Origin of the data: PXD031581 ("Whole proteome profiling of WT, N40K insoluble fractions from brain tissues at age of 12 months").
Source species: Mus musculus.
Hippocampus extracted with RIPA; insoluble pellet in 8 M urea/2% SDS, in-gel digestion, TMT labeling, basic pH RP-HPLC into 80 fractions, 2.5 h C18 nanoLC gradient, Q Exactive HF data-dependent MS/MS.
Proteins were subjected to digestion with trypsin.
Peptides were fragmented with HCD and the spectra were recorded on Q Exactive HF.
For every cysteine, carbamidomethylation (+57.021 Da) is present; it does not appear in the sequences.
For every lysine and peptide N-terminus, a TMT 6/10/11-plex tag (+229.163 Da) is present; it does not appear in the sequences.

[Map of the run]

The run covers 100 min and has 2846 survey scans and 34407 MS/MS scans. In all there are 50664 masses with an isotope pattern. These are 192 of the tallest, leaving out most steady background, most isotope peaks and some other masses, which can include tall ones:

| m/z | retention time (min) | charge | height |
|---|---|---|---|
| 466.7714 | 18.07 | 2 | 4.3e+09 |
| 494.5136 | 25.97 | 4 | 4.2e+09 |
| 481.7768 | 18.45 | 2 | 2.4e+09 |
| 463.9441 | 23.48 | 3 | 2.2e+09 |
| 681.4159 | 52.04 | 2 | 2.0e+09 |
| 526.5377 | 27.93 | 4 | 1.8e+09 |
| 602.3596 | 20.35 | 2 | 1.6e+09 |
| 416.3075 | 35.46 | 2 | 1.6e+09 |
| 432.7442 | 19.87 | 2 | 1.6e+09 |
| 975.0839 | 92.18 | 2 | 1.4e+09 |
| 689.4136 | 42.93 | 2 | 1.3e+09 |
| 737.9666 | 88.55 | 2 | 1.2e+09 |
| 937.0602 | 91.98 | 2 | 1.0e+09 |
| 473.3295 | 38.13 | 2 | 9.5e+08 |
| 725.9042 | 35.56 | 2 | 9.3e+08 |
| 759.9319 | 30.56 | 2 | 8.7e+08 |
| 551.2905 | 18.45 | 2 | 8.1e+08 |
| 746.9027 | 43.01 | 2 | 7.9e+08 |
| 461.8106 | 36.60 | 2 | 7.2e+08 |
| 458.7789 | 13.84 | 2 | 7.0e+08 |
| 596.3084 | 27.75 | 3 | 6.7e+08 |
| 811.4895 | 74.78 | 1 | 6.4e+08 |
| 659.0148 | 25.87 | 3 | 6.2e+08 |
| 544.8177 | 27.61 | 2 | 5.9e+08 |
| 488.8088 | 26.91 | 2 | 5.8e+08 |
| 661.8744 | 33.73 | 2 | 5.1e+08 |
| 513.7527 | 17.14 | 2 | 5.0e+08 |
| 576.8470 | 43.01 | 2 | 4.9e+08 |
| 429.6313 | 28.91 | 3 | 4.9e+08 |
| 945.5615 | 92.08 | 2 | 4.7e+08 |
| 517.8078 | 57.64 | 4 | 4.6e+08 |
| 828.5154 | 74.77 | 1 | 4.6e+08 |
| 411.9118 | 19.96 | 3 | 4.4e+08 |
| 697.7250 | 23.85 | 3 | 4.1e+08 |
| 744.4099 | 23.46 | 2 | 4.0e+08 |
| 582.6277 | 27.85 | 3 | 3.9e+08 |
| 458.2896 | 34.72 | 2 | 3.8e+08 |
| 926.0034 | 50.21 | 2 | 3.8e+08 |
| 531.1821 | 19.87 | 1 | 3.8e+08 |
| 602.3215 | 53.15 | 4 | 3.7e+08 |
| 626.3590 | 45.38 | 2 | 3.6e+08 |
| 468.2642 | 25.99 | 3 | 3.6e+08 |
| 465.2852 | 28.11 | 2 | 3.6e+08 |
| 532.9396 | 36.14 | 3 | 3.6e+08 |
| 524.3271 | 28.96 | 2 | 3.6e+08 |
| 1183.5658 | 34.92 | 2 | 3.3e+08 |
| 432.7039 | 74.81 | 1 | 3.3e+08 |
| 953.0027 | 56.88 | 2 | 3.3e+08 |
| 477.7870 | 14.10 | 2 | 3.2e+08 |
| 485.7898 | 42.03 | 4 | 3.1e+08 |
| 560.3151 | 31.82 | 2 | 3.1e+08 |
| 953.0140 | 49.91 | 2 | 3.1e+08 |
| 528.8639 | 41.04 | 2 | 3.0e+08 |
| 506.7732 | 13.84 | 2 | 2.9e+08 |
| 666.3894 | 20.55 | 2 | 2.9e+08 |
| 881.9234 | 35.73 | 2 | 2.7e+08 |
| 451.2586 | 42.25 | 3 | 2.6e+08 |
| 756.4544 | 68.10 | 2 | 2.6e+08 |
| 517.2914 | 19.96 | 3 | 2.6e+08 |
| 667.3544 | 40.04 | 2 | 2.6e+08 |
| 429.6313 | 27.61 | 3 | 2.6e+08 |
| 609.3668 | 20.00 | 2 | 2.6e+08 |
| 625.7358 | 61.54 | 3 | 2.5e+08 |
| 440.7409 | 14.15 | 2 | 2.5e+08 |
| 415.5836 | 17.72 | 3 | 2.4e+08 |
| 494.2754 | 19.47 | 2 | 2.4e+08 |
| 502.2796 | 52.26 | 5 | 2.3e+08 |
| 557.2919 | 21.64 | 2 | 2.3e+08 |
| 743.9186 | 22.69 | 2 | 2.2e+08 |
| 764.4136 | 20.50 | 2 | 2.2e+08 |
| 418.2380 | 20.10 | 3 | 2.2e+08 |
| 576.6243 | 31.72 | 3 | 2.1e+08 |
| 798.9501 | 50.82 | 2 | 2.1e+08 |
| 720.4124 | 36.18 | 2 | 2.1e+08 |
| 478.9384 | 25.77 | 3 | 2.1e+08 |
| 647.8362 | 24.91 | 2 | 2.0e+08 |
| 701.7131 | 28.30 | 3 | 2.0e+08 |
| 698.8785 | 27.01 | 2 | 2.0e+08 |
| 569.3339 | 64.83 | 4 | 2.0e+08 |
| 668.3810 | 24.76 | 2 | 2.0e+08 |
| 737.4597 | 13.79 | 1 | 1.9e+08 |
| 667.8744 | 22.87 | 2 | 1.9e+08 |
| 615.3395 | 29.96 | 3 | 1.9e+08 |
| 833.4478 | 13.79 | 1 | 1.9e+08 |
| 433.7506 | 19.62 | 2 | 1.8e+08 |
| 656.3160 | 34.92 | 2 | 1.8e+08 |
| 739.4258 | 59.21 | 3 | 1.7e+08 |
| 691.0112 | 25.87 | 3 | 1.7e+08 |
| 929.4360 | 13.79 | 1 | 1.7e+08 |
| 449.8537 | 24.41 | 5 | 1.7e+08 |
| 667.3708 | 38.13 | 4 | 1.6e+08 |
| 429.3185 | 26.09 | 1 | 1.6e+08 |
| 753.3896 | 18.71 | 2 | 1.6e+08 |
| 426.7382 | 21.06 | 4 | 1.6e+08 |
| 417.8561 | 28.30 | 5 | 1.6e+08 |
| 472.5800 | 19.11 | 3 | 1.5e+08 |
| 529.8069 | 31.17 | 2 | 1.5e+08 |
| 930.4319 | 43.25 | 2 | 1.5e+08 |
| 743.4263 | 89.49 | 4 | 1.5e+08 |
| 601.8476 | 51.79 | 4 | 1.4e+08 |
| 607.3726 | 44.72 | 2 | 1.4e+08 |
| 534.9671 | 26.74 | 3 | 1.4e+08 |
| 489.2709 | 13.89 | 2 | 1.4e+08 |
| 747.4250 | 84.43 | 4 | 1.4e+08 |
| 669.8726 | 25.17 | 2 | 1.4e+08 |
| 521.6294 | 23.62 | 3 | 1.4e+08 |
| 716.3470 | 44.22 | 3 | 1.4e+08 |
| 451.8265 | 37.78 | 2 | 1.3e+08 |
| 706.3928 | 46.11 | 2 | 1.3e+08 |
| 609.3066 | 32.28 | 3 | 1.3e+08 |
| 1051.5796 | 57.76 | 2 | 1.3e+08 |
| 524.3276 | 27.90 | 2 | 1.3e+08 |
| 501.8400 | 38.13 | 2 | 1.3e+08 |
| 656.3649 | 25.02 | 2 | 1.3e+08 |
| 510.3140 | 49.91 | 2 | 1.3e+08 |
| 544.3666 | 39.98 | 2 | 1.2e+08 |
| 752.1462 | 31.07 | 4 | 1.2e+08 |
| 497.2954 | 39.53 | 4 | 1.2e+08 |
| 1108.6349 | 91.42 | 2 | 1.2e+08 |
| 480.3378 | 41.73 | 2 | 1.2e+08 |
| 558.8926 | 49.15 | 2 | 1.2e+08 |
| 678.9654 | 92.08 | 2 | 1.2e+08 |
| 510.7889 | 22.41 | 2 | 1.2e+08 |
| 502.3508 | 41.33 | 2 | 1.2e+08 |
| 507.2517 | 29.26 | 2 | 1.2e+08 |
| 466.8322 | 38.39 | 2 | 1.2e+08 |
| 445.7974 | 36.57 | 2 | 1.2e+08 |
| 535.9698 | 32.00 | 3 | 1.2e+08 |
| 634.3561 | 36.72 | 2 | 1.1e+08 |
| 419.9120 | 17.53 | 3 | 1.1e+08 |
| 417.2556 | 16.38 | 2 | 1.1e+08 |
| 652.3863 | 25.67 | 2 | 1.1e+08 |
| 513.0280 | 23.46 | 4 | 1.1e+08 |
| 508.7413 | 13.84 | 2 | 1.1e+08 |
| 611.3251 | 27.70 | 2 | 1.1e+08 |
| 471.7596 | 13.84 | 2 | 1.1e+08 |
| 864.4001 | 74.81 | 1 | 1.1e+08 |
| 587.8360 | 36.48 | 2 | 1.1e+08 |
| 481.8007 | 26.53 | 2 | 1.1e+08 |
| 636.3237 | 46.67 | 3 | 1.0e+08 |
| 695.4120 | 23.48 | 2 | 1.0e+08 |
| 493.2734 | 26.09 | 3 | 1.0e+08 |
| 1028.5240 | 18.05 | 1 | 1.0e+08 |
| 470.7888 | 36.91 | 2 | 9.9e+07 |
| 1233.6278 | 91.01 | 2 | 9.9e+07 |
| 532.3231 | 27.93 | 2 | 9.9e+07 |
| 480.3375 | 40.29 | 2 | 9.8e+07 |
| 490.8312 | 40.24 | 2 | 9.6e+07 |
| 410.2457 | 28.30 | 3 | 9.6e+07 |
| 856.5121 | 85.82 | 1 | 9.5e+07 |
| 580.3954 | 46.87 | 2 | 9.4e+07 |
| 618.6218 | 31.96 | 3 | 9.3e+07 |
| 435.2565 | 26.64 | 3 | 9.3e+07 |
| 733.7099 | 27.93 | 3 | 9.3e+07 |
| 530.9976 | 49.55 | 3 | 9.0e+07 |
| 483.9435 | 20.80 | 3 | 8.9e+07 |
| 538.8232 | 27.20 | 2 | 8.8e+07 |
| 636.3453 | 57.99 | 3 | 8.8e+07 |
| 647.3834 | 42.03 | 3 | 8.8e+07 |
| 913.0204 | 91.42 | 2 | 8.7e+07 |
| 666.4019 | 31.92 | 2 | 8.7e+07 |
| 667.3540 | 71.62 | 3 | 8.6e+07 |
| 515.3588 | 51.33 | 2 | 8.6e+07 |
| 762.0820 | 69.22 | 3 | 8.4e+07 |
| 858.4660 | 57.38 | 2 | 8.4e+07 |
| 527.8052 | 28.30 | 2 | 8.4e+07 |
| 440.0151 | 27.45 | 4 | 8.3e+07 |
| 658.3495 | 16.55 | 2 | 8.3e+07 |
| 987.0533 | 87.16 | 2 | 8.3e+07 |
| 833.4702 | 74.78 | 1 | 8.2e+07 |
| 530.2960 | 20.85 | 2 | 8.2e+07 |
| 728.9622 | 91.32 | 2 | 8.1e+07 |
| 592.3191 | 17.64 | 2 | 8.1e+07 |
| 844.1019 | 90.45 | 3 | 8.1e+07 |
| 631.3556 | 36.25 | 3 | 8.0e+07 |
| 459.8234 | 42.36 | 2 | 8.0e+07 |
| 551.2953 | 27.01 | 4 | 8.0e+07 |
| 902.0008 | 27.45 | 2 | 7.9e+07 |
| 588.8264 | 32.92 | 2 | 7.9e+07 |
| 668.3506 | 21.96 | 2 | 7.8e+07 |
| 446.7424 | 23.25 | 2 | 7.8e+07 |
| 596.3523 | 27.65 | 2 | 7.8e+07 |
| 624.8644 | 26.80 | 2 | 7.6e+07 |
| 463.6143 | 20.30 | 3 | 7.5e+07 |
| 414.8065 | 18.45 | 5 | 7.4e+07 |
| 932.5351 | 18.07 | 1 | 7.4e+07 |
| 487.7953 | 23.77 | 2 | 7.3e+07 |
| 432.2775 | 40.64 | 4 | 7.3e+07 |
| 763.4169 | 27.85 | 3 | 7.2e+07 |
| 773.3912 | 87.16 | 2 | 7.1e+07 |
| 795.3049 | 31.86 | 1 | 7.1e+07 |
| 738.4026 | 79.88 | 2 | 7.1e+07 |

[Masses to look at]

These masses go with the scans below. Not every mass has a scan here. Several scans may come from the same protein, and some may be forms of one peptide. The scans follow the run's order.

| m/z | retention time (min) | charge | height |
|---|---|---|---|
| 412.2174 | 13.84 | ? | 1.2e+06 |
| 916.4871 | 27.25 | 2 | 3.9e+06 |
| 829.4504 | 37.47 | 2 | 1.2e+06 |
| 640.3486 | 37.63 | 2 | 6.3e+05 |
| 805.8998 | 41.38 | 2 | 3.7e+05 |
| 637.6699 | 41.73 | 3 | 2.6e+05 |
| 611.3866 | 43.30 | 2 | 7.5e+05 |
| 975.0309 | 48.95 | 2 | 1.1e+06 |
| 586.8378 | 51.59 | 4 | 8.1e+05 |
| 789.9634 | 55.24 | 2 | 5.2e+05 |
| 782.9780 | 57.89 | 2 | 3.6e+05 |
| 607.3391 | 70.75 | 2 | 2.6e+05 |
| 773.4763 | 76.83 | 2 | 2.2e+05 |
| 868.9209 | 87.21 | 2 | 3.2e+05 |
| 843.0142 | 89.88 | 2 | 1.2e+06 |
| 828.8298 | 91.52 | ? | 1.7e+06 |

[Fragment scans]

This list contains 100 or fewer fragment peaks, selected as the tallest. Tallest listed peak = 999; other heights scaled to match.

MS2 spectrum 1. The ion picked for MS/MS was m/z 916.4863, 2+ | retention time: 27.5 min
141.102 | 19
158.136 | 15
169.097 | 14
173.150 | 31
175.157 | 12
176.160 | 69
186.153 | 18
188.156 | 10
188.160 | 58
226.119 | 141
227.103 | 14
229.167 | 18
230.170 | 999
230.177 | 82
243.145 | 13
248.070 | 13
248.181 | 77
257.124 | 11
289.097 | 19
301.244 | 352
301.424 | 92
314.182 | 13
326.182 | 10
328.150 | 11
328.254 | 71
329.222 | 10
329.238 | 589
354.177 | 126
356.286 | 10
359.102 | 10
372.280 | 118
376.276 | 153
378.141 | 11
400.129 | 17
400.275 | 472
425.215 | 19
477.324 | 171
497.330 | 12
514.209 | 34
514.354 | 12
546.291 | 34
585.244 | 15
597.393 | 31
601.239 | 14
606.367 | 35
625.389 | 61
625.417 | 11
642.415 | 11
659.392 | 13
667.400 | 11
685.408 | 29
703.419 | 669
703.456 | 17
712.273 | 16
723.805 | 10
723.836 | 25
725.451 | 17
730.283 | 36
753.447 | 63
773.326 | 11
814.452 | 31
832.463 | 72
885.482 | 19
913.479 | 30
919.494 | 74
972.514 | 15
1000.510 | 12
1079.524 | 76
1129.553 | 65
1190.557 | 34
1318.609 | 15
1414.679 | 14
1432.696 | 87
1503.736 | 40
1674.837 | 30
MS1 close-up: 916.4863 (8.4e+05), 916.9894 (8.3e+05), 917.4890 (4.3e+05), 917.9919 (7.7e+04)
Peak assignments: {"y1+": 376.276, "y2+": 477.324, "y3+": 606.367, "y4+": 703.419, "y5+": 832.463, "y6+": 919.494, "y7+": 1079.524, "y10+": 1432.696, "y11+": 1503.736, "b1+": 329.238, "b2+": 400.275, "b3+": 497.330, "b4+": 625.389, "b5+": 753.447, "b6+": 913.479, "b7+": 1000.510, "b8+": 1129.553, "y4-H2O+": 685.408, "y5-H2O+": 814.452, "y8-NH3+": 1190.557, "y9-NH3+": 1318.609, "y10-H2O+": 1414.679, "a1+": 301.244, "a2+": 372.280, "a4+": 597.393, "a5+": 725.451, "a6+": 885.482, "a7+": 972.514, "int(AP-CO)": 141.102, "int(AP)": 169.097, "int(PQ)": 226.119, "int(EP)": 227.103, "int(CS)": 248.070, "int(QQ)": 257.124, "int(QC)": 289.097, "int(PET)": 328.150, "int(PQQ)": 354.177, "int(APQQ)": 425.215, "int(PQQC)": 514.209, "int(PQQCS)": 601.239, "int(PQQCSE)": 730.283, "tag ion": 230.170}
Sequence: VAPQQCSEPETK [99%]

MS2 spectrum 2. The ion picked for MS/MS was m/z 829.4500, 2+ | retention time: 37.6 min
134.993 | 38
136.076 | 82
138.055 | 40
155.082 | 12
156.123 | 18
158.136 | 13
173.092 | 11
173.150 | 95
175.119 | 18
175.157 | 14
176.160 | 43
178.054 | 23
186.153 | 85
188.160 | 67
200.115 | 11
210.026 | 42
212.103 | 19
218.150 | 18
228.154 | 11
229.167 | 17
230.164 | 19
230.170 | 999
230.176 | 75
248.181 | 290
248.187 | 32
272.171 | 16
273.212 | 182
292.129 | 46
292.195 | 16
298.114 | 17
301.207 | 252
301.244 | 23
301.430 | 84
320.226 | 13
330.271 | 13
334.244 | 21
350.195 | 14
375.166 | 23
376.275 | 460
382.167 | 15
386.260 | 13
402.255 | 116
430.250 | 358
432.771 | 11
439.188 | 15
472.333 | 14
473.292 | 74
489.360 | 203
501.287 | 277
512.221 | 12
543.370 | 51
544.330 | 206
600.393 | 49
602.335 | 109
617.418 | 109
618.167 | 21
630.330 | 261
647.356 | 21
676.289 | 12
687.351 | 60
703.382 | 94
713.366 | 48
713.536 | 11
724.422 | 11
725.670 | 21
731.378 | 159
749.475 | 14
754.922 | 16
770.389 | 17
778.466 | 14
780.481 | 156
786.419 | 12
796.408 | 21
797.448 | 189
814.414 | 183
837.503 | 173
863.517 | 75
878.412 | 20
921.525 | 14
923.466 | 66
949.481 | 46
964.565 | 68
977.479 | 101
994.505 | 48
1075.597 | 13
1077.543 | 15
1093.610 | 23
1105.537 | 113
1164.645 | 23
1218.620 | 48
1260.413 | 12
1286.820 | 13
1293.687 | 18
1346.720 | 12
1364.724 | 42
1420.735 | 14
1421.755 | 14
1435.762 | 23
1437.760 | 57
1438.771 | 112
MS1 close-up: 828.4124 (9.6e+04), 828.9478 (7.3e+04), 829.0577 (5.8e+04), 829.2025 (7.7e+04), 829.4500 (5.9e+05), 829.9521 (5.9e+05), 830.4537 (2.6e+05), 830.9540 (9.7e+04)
Peak assignments: {"y1+": 376.275, "y2+": 489.360, "y3+": 617.418, "y4+": 780.481, "b1+": 301.207, "b2+": 430.250, "b3+": 501.287, "b4+": 630.330, "b5+": 731.378, "b6+": 878.412, "y2-NH3+": 472.333, "y3-NH3+": 600.393, "y5-CH4SO+": 863.517, "y6-CH4SO+": 964.565, "y7-CH4SO+": 1093.610, "y8-CH4SO+": 1164.645, "y9-CH4SO+": 1293.687, "b5-H2O+": 713.366, "b6-CH4SO+": 814.414, "b7-CH4SO+": 977.479, "b8-CH4SO+": 1105.537, "b9-CH4SO+": 1218.620, "a1+": 273.212, "a2+": 402.255, "a3+": 473.292, "a4+": 602.335, "a5+": 703.382, "precursor-CH4SO++": 797.448, "imm(Y)": 136.076, "tag ion": 230.170}
Sequence: AEAETM[Oxidation]YQIK [99%]

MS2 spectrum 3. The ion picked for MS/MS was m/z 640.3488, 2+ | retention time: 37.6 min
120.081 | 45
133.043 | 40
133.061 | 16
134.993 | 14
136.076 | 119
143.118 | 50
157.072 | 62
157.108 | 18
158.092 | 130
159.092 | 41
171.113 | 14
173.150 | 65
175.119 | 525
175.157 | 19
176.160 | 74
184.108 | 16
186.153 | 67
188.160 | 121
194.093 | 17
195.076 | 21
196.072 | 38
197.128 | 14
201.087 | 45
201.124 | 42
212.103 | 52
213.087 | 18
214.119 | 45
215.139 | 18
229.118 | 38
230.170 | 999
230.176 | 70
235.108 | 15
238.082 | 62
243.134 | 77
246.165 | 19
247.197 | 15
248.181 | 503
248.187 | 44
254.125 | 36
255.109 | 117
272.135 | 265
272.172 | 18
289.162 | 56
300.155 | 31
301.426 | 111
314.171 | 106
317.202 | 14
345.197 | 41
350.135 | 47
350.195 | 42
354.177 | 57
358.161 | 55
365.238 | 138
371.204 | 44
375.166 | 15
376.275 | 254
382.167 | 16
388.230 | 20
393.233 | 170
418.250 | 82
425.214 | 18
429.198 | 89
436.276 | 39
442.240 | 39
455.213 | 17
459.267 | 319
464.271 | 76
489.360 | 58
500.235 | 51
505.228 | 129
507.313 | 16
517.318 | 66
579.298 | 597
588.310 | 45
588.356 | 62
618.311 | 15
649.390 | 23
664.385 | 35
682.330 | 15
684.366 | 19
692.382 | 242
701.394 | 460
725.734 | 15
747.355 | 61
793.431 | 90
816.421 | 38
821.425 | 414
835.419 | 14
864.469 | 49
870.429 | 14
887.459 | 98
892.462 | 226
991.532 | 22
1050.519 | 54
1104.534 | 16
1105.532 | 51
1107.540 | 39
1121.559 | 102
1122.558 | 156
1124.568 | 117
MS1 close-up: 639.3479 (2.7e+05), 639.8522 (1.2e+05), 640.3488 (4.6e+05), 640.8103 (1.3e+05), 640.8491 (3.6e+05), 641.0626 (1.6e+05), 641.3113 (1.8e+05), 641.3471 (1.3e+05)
Peak assignments: {"y1+": 175.119, "y2+": 289.162, "y3+": 388.230, "y4+": 459.267, "y5+": 588.310, "y6+": 701.394, "y7+": 816.421, "y8+": 887.459, "b1+": 393.233, "b2+": 464.271, "b3+": 579.298, "b4+": 692.382, "b5+": 821.425, "b6+": 892.462, "b7+": 991.532, "y1-H2O+": 157.108, "y1-NH3+": 158.092, "y2-NH3+": 272.135, "y3-NH3+": 371.204, "y4-NH3+": 442.240, "y6-NH3+": 684.366, "y8-NH3+": 870.429, "a1+": 365.238, "a2+": 436.276, "a4+": 664.385, "a5+": 793.431, "a6+": 864.469, "int(AV-CO)": 143.118, "int(AV)": 171.113, "int(EA)": 201.087, "int(DL-CO)": 201.124, "int(VN)": 214.119, "int(LE-CO)": 215.139, "int(DL)": 229.118, "int(LE)": 243.134, "int(ADL)": 300.155, "int(LEA)": 314.171, "int(DLE)": 358.161, "int(ADLE)": 429.198, "imm(Y)": 136.076, "tag ion": 230.170}
Sequence: YADLEAVNR [99%]

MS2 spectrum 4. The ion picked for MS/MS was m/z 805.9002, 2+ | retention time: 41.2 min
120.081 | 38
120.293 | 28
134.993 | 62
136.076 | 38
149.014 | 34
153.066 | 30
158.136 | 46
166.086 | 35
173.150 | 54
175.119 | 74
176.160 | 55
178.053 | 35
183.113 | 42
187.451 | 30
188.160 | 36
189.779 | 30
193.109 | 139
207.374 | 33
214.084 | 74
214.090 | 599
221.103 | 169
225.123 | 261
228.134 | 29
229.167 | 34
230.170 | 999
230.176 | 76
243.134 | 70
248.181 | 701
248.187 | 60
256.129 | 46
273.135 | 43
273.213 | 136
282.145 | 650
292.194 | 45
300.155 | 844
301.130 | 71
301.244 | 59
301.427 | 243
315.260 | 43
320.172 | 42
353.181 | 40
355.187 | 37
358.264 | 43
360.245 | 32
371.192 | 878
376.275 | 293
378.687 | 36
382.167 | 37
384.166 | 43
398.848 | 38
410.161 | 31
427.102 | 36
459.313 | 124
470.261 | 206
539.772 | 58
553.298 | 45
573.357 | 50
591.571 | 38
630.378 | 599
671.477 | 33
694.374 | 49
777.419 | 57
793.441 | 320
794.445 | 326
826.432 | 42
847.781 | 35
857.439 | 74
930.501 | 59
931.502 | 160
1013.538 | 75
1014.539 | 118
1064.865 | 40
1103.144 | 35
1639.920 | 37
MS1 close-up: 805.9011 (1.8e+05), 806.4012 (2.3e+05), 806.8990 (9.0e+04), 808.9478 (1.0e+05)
Peak assignments: nothing assigned
Sequence: no reliable match

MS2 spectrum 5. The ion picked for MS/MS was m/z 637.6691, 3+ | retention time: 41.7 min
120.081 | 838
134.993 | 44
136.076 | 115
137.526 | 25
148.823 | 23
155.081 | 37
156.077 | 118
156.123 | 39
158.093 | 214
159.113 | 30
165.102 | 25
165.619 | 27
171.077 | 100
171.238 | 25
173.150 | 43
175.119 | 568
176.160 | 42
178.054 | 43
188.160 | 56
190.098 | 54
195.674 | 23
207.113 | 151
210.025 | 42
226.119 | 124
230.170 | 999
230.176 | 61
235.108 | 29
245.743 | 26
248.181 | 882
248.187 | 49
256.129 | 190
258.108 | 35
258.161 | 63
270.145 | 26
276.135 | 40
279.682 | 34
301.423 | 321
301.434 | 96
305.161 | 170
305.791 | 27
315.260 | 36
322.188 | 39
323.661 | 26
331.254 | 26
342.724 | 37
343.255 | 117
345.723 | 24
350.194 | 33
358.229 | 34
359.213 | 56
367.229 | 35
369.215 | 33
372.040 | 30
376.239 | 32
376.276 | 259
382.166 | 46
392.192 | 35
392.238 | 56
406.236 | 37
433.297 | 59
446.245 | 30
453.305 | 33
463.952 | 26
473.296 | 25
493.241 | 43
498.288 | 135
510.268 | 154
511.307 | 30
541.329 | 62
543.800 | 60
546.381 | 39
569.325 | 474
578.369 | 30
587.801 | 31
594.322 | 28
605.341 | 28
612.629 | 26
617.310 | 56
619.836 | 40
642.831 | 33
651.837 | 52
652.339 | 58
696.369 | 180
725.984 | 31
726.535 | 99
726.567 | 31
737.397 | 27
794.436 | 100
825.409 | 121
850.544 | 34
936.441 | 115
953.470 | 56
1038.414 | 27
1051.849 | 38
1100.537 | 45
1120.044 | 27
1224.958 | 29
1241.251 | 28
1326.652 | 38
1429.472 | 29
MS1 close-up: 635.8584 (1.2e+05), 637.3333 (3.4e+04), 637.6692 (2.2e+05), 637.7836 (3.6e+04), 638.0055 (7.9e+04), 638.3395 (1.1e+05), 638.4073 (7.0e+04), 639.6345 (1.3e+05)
Peak assignments: {"y1+": 175.119, "y2+": 322.188, "y4+": 510.268, "y6+": 696.369, "y7+": 825.409, "y8+": 953.470, "y9+": 1100.537, "b1+": 359.213, "b2++": 258.161, "b5++": 406.236, "b7++": 543.800, "b9++": 651.837, "y1-NH3+": 158.093, "y2-NH3+": 305.161, "y3-NH3+": 392.192, "y4-NH3+": 493.241, "y8-NH3+": 936.441, "b2-NH3+": 498.288, "b3-NH3+": 569.325, "b5-NH3+": 794.436, "b9-H2O++": 642.831, "imm(F)": 120.081, "tag ion": 230.170, "b9++ 13C": 652.339}
Sequence: ERAPQFQESVTSFR [99%]

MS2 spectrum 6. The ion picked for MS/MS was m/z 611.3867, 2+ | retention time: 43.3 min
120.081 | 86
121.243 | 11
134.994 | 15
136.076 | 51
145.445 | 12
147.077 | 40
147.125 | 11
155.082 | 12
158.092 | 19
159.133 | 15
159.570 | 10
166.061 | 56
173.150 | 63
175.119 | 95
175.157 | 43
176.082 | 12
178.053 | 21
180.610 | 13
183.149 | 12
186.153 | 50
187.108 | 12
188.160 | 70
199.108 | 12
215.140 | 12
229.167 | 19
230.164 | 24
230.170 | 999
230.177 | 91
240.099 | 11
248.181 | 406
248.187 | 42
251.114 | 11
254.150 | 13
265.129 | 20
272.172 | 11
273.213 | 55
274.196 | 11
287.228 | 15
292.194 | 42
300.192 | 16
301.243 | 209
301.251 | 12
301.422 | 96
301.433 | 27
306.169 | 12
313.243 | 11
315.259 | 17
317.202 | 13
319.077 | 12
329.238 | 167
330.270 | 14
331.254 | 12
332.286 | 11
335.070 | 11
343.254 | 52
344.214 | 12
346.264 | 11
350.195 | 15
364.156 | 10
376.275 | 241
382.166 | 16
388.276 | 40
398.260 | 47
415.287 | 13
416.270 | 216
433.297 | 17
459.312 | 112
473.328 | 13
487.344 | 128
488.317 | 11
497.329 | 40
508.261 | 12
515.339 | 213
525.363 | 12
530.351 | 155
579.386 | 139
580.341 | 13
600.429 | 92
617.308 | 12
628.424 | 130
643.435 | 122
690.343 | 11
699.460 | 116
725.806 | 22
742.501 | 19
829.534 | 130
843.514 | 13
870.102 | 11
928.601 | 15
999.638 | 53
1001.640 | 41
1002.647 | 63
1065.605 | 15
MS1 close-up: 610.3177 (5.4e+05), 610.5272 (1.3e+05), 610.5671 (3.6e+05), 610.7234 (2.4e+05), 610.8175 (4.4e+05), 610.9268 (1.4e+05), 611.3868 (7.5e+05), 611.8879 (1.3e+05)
Peak assignments: {"y1+": 376.275, "b1+": 329.238, "b2+": 416.270, "b3+": 515.339, "b4+": 628.424, "b5+": 699.460, "y2-CH4SO+": 459.312, "y3-CH4SO+": 530.351, "y4-CH4SO+": 643.435, "y5-CH4SO+": 742.501, "y6-CH4SO+": 829.534, "b2-H2O+": 398.260, "b3-H2O+": 497.329, "a1+": 301.243, "a2+": 388.276, "a3+": 487.344, "a4+": 600.429, "precursor-CH4SO++": 579.386, "int(SVI)": 300.192, "tag ion": 230.170}
Sequence: VSVIAM[Oxidation]K [98%]

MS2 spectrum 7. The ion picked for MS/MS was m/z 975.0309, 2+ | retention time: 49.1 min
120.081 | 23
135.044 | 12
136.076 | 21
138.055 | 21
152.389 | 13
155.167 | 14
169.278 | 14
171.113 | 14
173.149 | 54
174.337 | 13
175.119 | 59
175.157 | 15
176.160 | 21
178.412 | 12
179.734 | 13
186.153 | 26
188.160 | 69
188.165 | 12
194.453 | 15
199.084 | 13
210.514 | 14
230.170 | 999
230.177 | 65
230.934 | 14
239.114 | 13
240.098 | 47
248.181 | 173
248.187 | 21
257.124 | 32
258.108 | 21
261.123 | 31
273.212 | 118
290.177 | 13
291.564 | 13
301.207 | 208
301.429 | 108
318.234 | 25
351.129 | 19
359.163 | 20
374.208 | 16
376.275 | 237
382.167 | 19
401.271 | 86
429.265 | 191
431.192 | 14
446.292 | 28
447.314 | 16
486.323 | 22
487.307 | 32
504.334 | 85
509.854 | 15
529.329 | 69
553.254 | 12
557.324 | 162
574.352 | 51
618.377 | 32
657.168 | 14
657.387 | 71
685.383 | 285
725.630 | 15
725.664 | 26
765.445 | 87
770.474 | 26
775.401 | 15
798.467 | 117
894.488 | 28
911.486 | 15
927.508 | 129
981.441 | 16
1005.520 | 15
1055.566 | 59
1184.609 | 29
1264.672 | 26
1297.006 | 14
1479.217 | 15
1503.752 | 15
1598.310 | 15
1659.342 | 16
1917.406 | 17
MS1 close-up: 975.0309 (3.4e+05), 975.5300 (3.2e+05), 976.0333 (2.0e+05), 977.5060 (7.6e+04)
Peak assignments: {"y1+": 376.275, "y2+": 504.334, "y3+": 618.377, "y4+": 765.445, "y5+": 894.488, "y8+": 1264.672, "b1+": 301.207, "b2+": 429.265, "b3+": 557.324, "b4+": 685.383, "b5+": 798.467, "b6+": 927.508, "b7+": 1055.566, "b8+": 1184.609, "y2-H2O+": 486.323, "y2-NH3+": 487.307, "y6-NH3+": 1005.520, "y10-NH3+": 1503.752, "a1+": 273.212, "a2+": 401.271, "a3+": 529.329, "a4+": 657.387, "a5+": 770.474, "int(EQ-H2O)": 240.098, "int(QQ)": 257.124, "int(EQ)": 258.108, "imm(F)": 120.081, "tag ion": 230.170}
Sequence: AQQQLEQEFNQK [99%]

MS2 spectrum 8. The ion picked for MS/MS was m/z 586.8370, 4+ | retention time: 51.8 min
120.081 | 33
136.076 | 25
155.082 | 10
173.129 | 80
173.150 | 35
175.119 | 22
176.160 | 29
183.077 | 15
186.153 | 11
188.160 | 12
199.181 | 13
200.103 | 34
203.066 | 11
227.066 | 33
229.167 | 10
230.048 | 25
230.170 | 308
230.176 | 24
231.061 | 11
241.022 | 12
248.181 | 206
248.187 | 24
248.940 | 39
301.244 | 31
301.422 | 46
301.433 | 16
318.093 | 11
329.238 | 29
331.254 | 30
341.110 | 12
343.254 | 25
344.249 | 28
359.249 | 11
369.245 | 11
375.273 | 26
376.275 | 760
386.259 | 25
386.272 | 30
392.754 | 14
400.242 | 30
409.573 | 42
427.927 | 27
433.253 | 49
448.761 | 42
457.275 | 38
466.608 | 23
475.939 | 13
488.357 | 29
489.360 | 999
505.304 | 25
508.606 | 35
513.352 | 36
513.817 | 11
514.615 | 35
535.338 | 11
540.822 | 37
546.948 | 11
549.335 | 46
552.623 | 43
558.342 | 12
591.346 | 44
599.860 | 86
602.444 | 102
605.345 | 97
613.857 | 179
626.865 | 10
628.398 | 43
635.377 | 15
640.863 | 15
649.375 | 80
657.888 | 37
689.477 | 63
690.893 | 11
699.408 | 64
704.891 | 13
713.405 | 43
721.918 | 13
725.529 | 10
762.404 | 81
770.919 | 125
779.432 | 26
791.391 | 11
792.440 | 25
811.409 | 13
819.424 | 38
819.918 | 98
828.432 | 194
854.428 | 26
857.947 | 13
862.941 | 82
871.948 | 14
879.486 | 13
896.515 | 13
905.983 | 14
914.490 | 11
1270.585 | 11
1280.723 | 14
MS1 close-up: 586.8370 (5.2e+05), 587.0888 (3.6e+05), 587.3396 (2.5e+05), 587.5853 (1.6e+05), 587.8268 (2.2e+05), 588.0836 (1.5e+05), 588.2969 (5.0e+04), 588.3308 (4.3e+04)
Peak assignments: {"y1+": 376.275, "y2+": 489.360, "y3+": 602.444, "y4+": 689.477, "b1+": 386.272, "b3+": 628.398, "b4++": 392.754, "b5++": 457.275, "b6++": 513.817, "b7++": 549.335, "b8++": 613.857, "b8+++": 409.573, "b9++": 649.375, "b9+++": 433.253, "b10++": 713.405, "b10+++": 475.939, "b11++": 770.919, "b12++": 828.432, "b12+++": 552.623, "b13++": 871.948, "y1-NH3+": 359.249, "y14-H2O++": 914.490, "b5-NH3+": 896.515, "b5-NH3++": 448.761, "b6-NH3++": 505.304, "b7-NH3++": 540.822, "b8-NH3++": 605.345, "b9-NH3+": 1280.723, "b9-NH3++": 640.863, "b10-NH3++": 704.891, "b11-NH3++": 762.404, "b12-H2O++": 819.424, "b12-NH3++": 819.918, "b13-H2O++": 862.941, "int(AQ)": 200.103, "int(DS)": 203.066, "int(DD)": 231.061, "int(DDS)": 318.093, "tag ion": 230.170}
Sequence: RIERELAEAQDDSILK [99%]

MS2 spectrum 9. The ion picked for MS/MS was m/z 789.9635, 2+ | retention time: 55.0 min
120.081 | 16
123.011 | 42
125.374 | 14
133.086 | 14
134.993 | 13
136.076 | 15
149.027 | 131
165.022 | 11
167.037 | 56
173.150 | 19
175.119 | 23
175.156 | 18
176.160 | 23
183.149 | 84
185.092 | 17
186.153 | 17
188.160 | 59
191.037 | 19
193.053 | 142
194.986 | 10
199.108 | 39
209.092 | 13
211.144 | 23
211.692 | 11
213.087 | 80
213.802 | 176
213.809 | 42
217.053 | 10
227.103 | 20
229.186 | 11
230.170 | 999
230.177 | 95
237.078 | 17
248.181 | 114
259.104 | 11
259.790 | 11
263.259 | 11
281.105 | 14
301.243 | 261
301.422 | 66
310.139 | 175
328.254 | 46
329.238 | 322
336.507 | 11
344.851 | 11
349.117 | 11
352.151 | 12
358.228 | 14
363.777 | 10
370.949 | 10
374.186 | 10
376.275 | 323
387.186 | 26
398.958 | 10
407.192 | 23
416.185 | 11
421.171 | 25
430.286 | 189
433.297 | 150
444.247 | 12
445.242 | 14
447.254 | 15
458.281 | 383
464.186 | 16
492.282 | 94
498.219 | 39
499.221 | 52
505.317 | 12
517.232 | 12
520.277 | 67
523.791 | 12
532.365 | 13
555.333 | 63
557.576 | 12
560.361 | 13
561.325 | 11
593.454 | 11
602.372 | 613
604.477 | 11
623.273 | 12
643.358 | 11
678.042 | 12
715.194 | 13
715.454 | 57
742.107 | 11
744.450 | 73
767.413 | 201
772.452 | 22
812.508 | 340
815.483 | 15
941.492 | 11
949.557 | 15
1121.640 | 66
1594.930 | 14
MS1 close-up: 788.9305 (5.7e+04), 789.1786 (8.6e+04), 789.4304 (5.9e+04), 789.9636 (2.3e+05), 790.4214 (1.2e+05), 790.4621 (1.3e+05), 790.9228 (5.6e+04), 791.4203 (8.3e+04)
Peak assignments: {"y1+": 376.275, "y2+": 505.317, "y3+": 602.372, "y4+": 715.454, "y5+": 812.508, "y8+": 1121.640, "y8++": 561.325, "b1+": 329.238, "b2+": 458.281, "b3+": 555.333, "b5+": 767.413, "a1+": 301.243, "a2+": 430.286, "int(PL-CO)": 183.149, "int(PD-CO)": 185.092, "int(EP-CO)": 199.108, "int(EP-H2O)": 209.092, "int(PL)": 211.144, "int(PD)": 213.087, "int(EP)": 227.103, "int(PPD)": 310.139, "int(PPDP)": 407.192, "int(PPDPL)": 520.277, "tag ion": 230.170}
Sequence: VEPPDPLPEK [99%]

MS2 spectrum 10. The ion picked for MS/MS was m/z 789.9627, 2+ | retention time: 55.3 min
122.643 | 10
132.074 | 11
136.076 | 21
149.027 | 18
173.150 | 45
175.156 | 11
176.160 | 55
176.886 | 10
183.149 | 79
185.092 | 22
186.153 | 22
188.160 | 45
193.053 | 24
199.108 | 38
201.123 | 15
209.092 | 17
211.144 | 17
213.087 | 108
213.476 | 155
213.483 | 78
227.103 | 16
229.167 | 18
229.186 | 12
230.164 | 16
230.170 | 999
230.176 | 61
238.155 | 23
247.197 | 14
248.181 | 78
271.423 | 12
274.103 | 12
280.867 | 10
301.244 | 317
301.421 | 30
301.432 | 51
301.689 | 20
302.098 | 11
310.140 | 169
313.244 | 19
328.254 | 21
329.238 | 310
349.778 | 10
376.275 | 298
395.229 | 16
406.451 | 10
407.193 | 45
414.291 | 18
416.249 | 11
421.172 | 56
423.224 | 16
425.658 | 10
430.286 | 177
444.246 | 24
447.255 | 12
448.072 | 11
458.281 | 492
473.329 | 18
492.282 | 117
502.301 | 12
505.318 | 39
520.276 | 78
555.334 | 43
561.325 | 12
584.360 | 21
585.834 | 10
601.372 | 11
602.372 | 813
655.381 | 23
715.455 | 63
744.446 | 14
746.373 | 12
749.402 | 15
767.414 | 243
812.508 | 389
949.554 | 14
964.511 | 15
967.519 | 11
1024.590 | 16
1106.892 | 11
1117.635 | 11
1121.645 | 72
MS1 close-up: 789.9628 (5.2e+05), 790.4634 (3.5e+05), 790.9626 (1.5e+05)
The same precursor as scan 9 and at about the same time. Shared peaks include scan 9's b5+, y1+, y2+, y3+, y4+, y5+, y8+ and y8++.
Peak assignments: {"y1+": 376.275, "y2+": 505.318, "y3+": 602.372, "y4+": 715.455, "y5+": 812.508, "y7+": 1024.590, "y8+": 1121.645, "y8++": 561.325, "b1+": 329.238, "b2+": 458.281, "b3+": 555.334, "b5+": 767.414, "y3-H2O+": 584.360, "b5-H2O+": 749.402, "a1+": 301.244, "a2+": 430.286, "int(PL-CO)": 183.149, "int(PD-CO)": 185.092, "int(EP-CO)": 199.108, "int(EP-H2O)": 209.092, "int(PL)": 211.144, "int(PD)": 213.087, "int(EP)": 227.103, "int(PPD)": 310.140, "int(PPDP)": 407.193, "int(PDPL)": 423.224, "int(PPDPL)": 520.276, "tag ion": 230.170}
Sequence: VEPPDPLPEK [99%]

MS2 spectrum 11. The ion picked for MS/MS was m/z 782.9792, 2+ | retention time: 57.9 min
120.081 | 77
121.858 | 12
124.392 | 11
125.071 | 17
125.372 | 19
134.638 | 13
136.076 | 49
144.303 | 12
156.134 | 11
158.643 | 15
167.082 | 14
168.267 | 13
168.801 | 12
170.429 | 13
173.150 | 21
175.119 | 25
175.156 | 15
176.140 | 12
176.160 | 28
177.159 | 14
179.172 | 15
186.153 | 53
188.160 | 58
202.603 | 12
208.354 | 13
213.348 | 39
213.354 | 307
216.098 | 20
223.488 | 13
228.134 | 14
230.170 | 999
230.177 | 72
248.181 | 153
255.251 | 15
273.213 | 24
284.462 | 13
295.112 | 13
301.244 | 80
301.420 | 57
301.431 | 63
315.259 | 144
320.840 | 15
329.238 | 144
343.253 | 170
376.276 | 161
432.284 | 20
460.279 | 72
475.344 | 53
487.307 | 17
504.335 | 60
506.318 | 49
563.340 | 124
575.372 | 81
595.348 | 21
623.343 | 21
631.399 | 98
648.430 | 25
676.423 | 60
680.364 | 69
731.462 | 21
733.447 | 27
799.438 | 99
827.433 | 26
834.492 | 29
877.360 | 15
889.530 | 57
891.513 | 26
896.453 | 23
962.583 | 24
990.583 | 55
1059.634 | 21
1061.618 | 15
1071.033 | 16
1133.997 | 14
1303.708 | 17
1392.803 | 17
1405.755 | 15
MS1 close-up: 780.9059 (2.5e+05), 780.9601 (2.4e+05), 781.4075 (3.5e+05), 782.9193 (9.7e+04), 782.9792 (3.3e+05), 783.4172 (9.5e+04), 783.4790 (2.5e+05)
Peak assignments: {"y1+": 376.276, "y2+": 504.335, "y3+": 575.372, "y5+": 731.462, "y7+": 889.530, "y9+": 1059.634, "b1+": 343.253, "b2+": 506.318, "b3+": 563.340, "b4+": 676.423, "b5+": 733.447, "b6+": 834.492, "b7+": 891.513, "b8+": 990.583, "b9+": 1061.618, "y2-NH3+": 487.307, "a1+": 315.259, "a4+": 648.430, "a8+": 962.583, "int(GTG)": 216.098, "int(GLG)": 228.134, "imm(Y)": 136.076, "tag ion": 230.170}
Sequence: LYGLGTGVAQK [99%]

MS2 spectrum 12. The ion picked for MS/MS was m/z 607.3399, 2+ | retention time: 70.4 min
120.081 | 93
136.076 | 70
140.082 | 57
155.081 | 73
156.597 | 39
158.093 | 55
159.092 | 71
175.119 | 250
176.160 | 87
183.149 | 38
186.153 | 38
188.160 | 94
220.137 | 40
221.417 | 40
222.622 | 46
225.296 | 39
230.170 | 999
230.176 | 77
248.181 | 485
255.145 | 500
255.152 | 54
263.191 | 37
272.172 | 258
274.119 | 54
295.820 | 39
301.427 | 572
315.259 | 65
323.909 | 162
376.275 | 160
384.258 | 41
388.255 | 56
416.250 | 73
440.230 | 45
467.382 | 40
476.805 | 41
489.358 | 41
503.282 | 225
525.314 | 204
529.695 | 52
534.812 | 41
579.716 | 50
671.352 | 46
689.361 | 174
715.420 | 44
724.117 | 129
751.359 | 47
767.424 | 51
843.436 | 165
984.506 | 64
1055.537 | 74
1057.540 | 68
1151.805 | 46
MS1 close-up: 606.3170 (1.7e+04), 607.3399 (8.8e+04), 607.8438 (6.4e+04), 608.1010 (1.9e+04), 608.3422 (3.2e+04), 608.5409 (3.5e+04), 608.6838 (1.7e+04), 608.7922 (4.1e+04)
Peak assignments: {"y1+": 175.119, "y2+": 272.172, "y5+": 525.314, "b1+": 416.250, "b2+": 503.282, "b3+": 689.361, "b5+": 843.436, "y1-NH3+": 158.093, "y2-NH3+": 255.145, "b3-H2O+": 671.352, "a1+": 388.255, "int(WPGV)": 440.230, "imm(W)": 159.092, "tag ion": 230.170}
Sequence: WSWPGVPR [99%]

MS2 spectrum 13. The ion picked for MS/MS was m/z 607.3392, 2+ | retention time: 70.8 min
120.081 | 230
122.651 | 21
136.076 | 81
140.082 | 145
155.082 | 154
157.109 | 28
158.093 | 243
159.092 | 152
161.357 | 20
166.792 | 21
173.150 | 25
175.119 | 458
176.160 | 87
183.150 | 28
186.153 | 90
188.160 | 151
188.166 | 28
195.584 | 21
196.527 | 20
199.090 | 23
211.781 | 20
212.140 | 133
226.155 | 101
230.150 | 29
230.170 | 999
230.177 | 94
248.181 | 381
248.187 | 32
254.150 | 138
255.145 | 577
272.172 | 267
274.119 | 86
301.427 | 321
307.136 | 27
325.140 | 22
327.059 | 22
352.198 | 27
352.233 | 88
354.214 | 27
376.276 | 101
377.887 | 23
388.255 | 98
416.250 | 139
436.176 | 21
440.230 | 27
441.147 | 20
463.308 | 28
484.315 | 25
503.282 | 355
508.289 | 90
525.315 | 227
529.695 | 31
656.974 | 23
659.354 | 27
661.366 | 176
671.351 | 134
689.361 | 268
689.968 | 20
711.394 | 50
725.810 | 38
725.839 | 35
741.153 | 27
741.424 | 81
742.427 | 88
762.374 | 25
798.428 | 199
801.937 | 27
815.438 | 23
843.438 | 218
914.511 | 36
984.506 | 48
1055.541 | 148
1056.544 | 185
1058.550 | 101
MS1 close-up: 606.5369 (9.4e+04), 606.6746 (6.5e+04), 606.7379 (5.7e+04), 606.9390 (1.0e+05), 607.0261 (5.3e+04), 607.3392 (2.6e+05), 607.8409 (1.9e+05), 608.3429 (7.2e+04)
Same precursor as scan 12 and at about the same time. Shared peaks include scan 12's b1+, b2+, b3+, b5+, y1+, y2+ and y5+.
Peak assignments: {"y1+": 175.119, "y2+": 272.172, "y5+": 525.315, "y6+": 711.394, "y7+": 798.428, "b1+": 416.250, "b2+": 503.282, "b3+": 689.361, "b5+": 843.438, "y1-H2O+": 157.109, "y1-NH3+": 158.093, "y2-NH3+": 255.145, "y3-NH3+": 354.214, "y5-NH3+": 508.289, "b3-H2O+": 671.351, "a1+": 388.255, "a3+": 661.366, "a5+": 815.438, "int(PG)": 155.082, "int(PGV)": 254.150, "int(SW)": 274.119, "int(WPGV)": 440.230, "imm(W)": 159.092, "tag ion": 230.170}
Sequence: WSWPGVPR [99%]

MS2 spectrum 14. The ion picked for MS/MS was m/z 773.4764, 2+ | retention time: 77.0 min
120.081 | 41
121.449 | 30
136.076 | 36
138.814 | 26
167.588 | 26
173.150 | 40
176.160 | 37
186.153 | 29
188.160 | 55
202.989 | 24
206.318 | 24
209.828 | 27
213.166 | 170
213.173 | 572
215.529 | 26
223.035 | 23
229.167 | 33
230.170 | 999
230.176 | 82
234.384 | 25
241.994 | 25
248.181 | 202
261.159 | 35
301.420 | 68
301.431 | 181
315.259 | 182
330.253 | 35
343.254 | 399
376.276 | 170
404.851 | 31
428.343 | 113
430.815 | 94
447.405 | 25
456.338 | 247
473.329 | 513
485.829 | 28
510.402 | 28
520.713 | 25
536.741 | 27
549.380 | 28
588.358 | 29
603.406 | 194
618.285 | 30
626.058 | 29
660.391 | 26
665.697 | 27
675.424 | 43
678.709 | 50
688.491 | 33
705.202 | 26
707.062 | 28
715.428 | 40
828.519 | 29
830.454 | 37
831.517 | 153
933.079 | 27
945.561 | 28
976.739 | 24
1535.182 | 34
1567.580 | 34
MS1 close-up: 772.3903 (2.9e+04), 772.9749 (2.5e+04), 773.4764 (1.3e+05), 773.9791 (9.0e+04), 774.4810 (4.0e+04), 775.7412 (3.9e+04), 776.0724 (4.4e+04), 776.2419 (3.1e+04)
Peak assignments: {"y1+": 376.276, "y2+": 473.329, "y4+": 715.428, "y5+": 830.454, "b1+": 343.254, "b2+": 456.338, "b3+": 603.406, "b5+": 831.517, "b6+": 945.561, "a1+": 315.259, "a2+": 428.343, "imm(F)": 120.081, "tag ion": 230.170}
Sequence: LIFIDNQPK [99%]

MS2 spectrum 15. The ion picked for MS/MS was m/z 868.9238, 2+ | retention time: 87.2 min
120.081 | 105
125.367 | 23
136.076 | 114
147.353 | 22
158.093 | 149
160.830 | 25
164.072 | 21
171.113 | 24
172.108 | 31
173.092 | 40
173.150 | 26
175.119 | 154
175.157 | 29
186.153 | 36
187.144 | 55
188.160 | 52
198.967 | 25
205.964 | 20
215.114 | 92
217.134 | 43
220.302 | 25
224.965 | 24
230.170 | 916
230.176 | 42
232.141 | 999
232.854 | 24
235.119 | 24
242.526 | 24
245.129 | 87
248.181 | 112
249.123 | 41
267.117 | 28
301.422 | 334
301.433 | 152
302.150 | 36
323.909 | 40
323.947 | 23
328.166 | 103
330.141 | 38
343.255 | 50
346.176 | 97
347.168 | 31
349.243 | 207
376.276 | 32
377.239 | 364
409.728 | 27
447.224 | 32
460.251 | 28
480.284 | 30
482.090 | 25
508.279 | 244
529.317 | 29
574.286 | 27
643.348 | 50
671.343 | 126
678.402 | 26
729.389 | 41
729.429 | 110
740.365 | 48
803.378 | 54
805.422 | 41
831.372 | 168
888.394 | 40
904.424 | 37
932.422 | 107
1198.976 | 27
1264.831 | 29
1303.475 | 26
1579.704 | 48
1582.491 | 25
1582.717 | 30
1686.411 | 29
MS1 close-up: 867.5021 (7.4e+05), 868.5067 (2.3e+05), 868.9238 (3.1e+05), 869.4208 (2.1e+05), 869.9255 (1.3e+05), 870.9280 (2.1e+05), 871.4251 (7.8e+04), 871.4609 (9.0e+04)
Peak assignments: {"y1+": 175.119, "y2+": 232.141, "y3+": 347.168, "y4+": 460.251, "y7+": 805.422, "b1+": 377.239, "b2+": 508.279, "b3+": 671.343, "b4+": 831.372, "b5+": 932.422, "y1-NH3+": 158.093, "y2-NH3+": 215.114, "y3-NH3+": 330.141, "y6-NH3++": 346.176, "a1+": 349.243, "a2+": 480.284, "a3+": 643.348, "a4+": 803.378, "a5+": 904.424, "int(PF-CO)": 217.134, "int(PF)": 245.129, "int(FT)": 249.123, "int(TPFT)": 447.224, "int(PFTLD)": 574.286, "imm(F)": 120.081, "imm(Y)": 136.076, "tag ion": 230.170}
Sequence: FMYCTPFTLDGR [99%]

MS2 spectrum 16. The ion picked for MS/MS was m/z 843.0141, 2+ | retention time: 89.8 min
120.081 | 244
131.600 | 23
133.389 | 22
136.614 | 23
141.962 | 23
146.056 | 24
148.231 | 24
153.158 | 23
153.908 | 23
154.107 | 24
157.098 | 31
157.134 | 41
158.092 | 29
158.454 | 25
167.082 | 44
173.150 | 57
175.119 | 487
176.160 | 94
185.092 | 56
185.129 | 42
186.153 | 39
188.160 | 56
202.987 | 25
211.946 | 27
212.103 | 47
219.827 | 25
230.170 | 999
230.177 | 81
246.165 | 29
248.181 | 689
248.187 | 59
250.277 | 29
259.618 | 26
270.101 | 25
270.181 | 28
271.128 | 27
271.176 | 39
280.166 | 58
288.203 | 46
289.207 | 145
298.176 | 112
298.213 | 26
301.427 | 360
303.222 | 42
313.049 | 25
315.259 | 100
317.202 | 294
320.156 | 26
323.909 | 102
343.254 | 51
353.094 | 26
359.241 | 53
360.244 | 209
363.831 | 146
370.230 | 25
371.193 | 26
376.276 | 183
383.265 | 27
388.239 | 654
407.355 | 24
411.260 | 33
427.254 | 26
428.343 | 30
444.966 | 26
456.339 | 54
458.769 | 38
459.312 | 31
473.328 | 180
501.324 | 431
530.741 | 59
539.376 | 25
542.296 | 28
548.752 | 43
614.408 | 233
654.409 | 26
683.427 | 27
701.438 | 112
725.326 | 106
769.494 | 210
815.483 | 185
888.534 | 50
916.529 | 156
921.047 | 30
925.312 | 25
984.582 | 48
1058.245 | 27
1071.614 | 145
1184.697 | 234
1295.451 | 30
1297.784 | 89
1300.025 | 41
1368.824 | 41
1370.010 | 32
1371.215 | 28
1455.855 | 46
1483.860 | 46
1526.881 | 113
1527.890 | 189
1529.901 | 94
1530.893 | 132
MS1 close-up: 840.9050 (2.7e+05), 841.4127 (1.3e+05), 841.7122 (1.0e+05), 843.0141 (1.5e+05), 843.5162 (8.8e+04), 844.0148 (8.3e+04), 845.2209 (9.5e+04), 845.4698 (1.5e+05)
Peak assignments: {"y1+": 175.119, "y2+": 288.203, "y3+": 359.241, "y7+": 769.494, "y9+": 984.582, "y10+": 1071.614, "y11+": 1184.697, "y12+": 1297.784, "y13+": 1368.824, "b1+": 317.202, "b2+": 388.239, "b3+": 501.324, "b4+": 614.408, "b5+": 701.438, "b6+": 815.483, "b7+": 916.529, "y1-NH3+": 158.092, "y2-NH3+": 271.176, "b2-H2O+": 370.230, "b5-H2O+": 683.427, "a1+": 289.207, "a2+": 360.244, "a3+": 473.328, "a7+": 888.534, "int(PS-CO)": 157.098, "int(AI-CO)": 157.134, "int(PS-H2O)": 167.082, "int(PS)": 185.092, "int(AI)": 185.129, "int(PSL-H2O)": 280.166, "int(PSL)": 298.176, "int(AIL)": 298.213, "int(PSLL)": 411.260, "tag ion": 230.170}
Sequence: SAILSNTPSLLALR [99%]

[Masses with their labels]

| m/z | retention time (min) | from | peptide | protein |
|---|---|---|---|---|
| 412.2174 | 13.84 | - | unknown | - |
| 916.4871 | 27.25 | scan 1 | VAPQQCSEPETK | Rabl6 |
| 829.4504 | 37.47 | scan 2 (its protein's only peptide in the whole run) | AEAETM[Oxidation]YQIK | Krt8 (or a close relative) (rests on one peptide) |
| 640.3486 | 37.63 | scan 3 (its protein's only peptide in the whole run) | YADLEAVNR | Rhobtb1 (or a close relative) (rests on one peptide) |
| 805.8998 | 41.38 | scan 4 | unknown | - |
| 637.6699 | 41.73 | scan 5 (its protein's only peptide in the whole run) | ERAPQFQESVTSFR | Rprd2 (rests on one peptide) |
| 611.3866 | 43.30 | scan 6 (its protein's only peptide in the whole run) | VSVIAM[Oxidation]K | Tnc (rests on one peptide) |
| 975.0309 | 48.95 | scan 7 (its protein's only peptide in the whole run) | AQQQLEQEFNQK | Rabep1 (rests on one peptide) |
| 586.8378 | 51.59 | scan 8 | RIERELAEAQDDSILK | Atp5me |
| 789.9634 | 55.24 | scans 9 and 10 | VEPPDPLPEK | Pcnx3 |
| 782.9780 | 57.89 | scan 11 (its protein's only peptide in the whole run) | LYGLGTGVAQK | Cnot8 (rests on one peptide) |
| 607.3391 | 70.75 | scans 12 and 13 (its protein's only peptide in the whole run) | WSWPGVPR | Tbc1d22b (rests on one peptide) |
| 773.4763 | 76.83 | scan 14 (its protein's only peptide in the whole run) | LIFIDNQPK | Cntnap5a (or a close relative) (rests on one peptide) |
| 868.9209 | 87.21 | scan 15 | FMYCTPFTLDGR | Dock7 |
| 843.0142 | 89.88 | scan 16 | SAILSNTPSLLALR | Pcnx3 |
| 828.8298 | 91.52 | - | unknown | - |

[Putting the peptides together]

- Scans 9, 10 and 16: 2 peptides of Pecanex-like protein 3 (Pcnx3, Q8VI59). These scans cover residues 1031-1040 and 1689-1702 of its 2028 residues.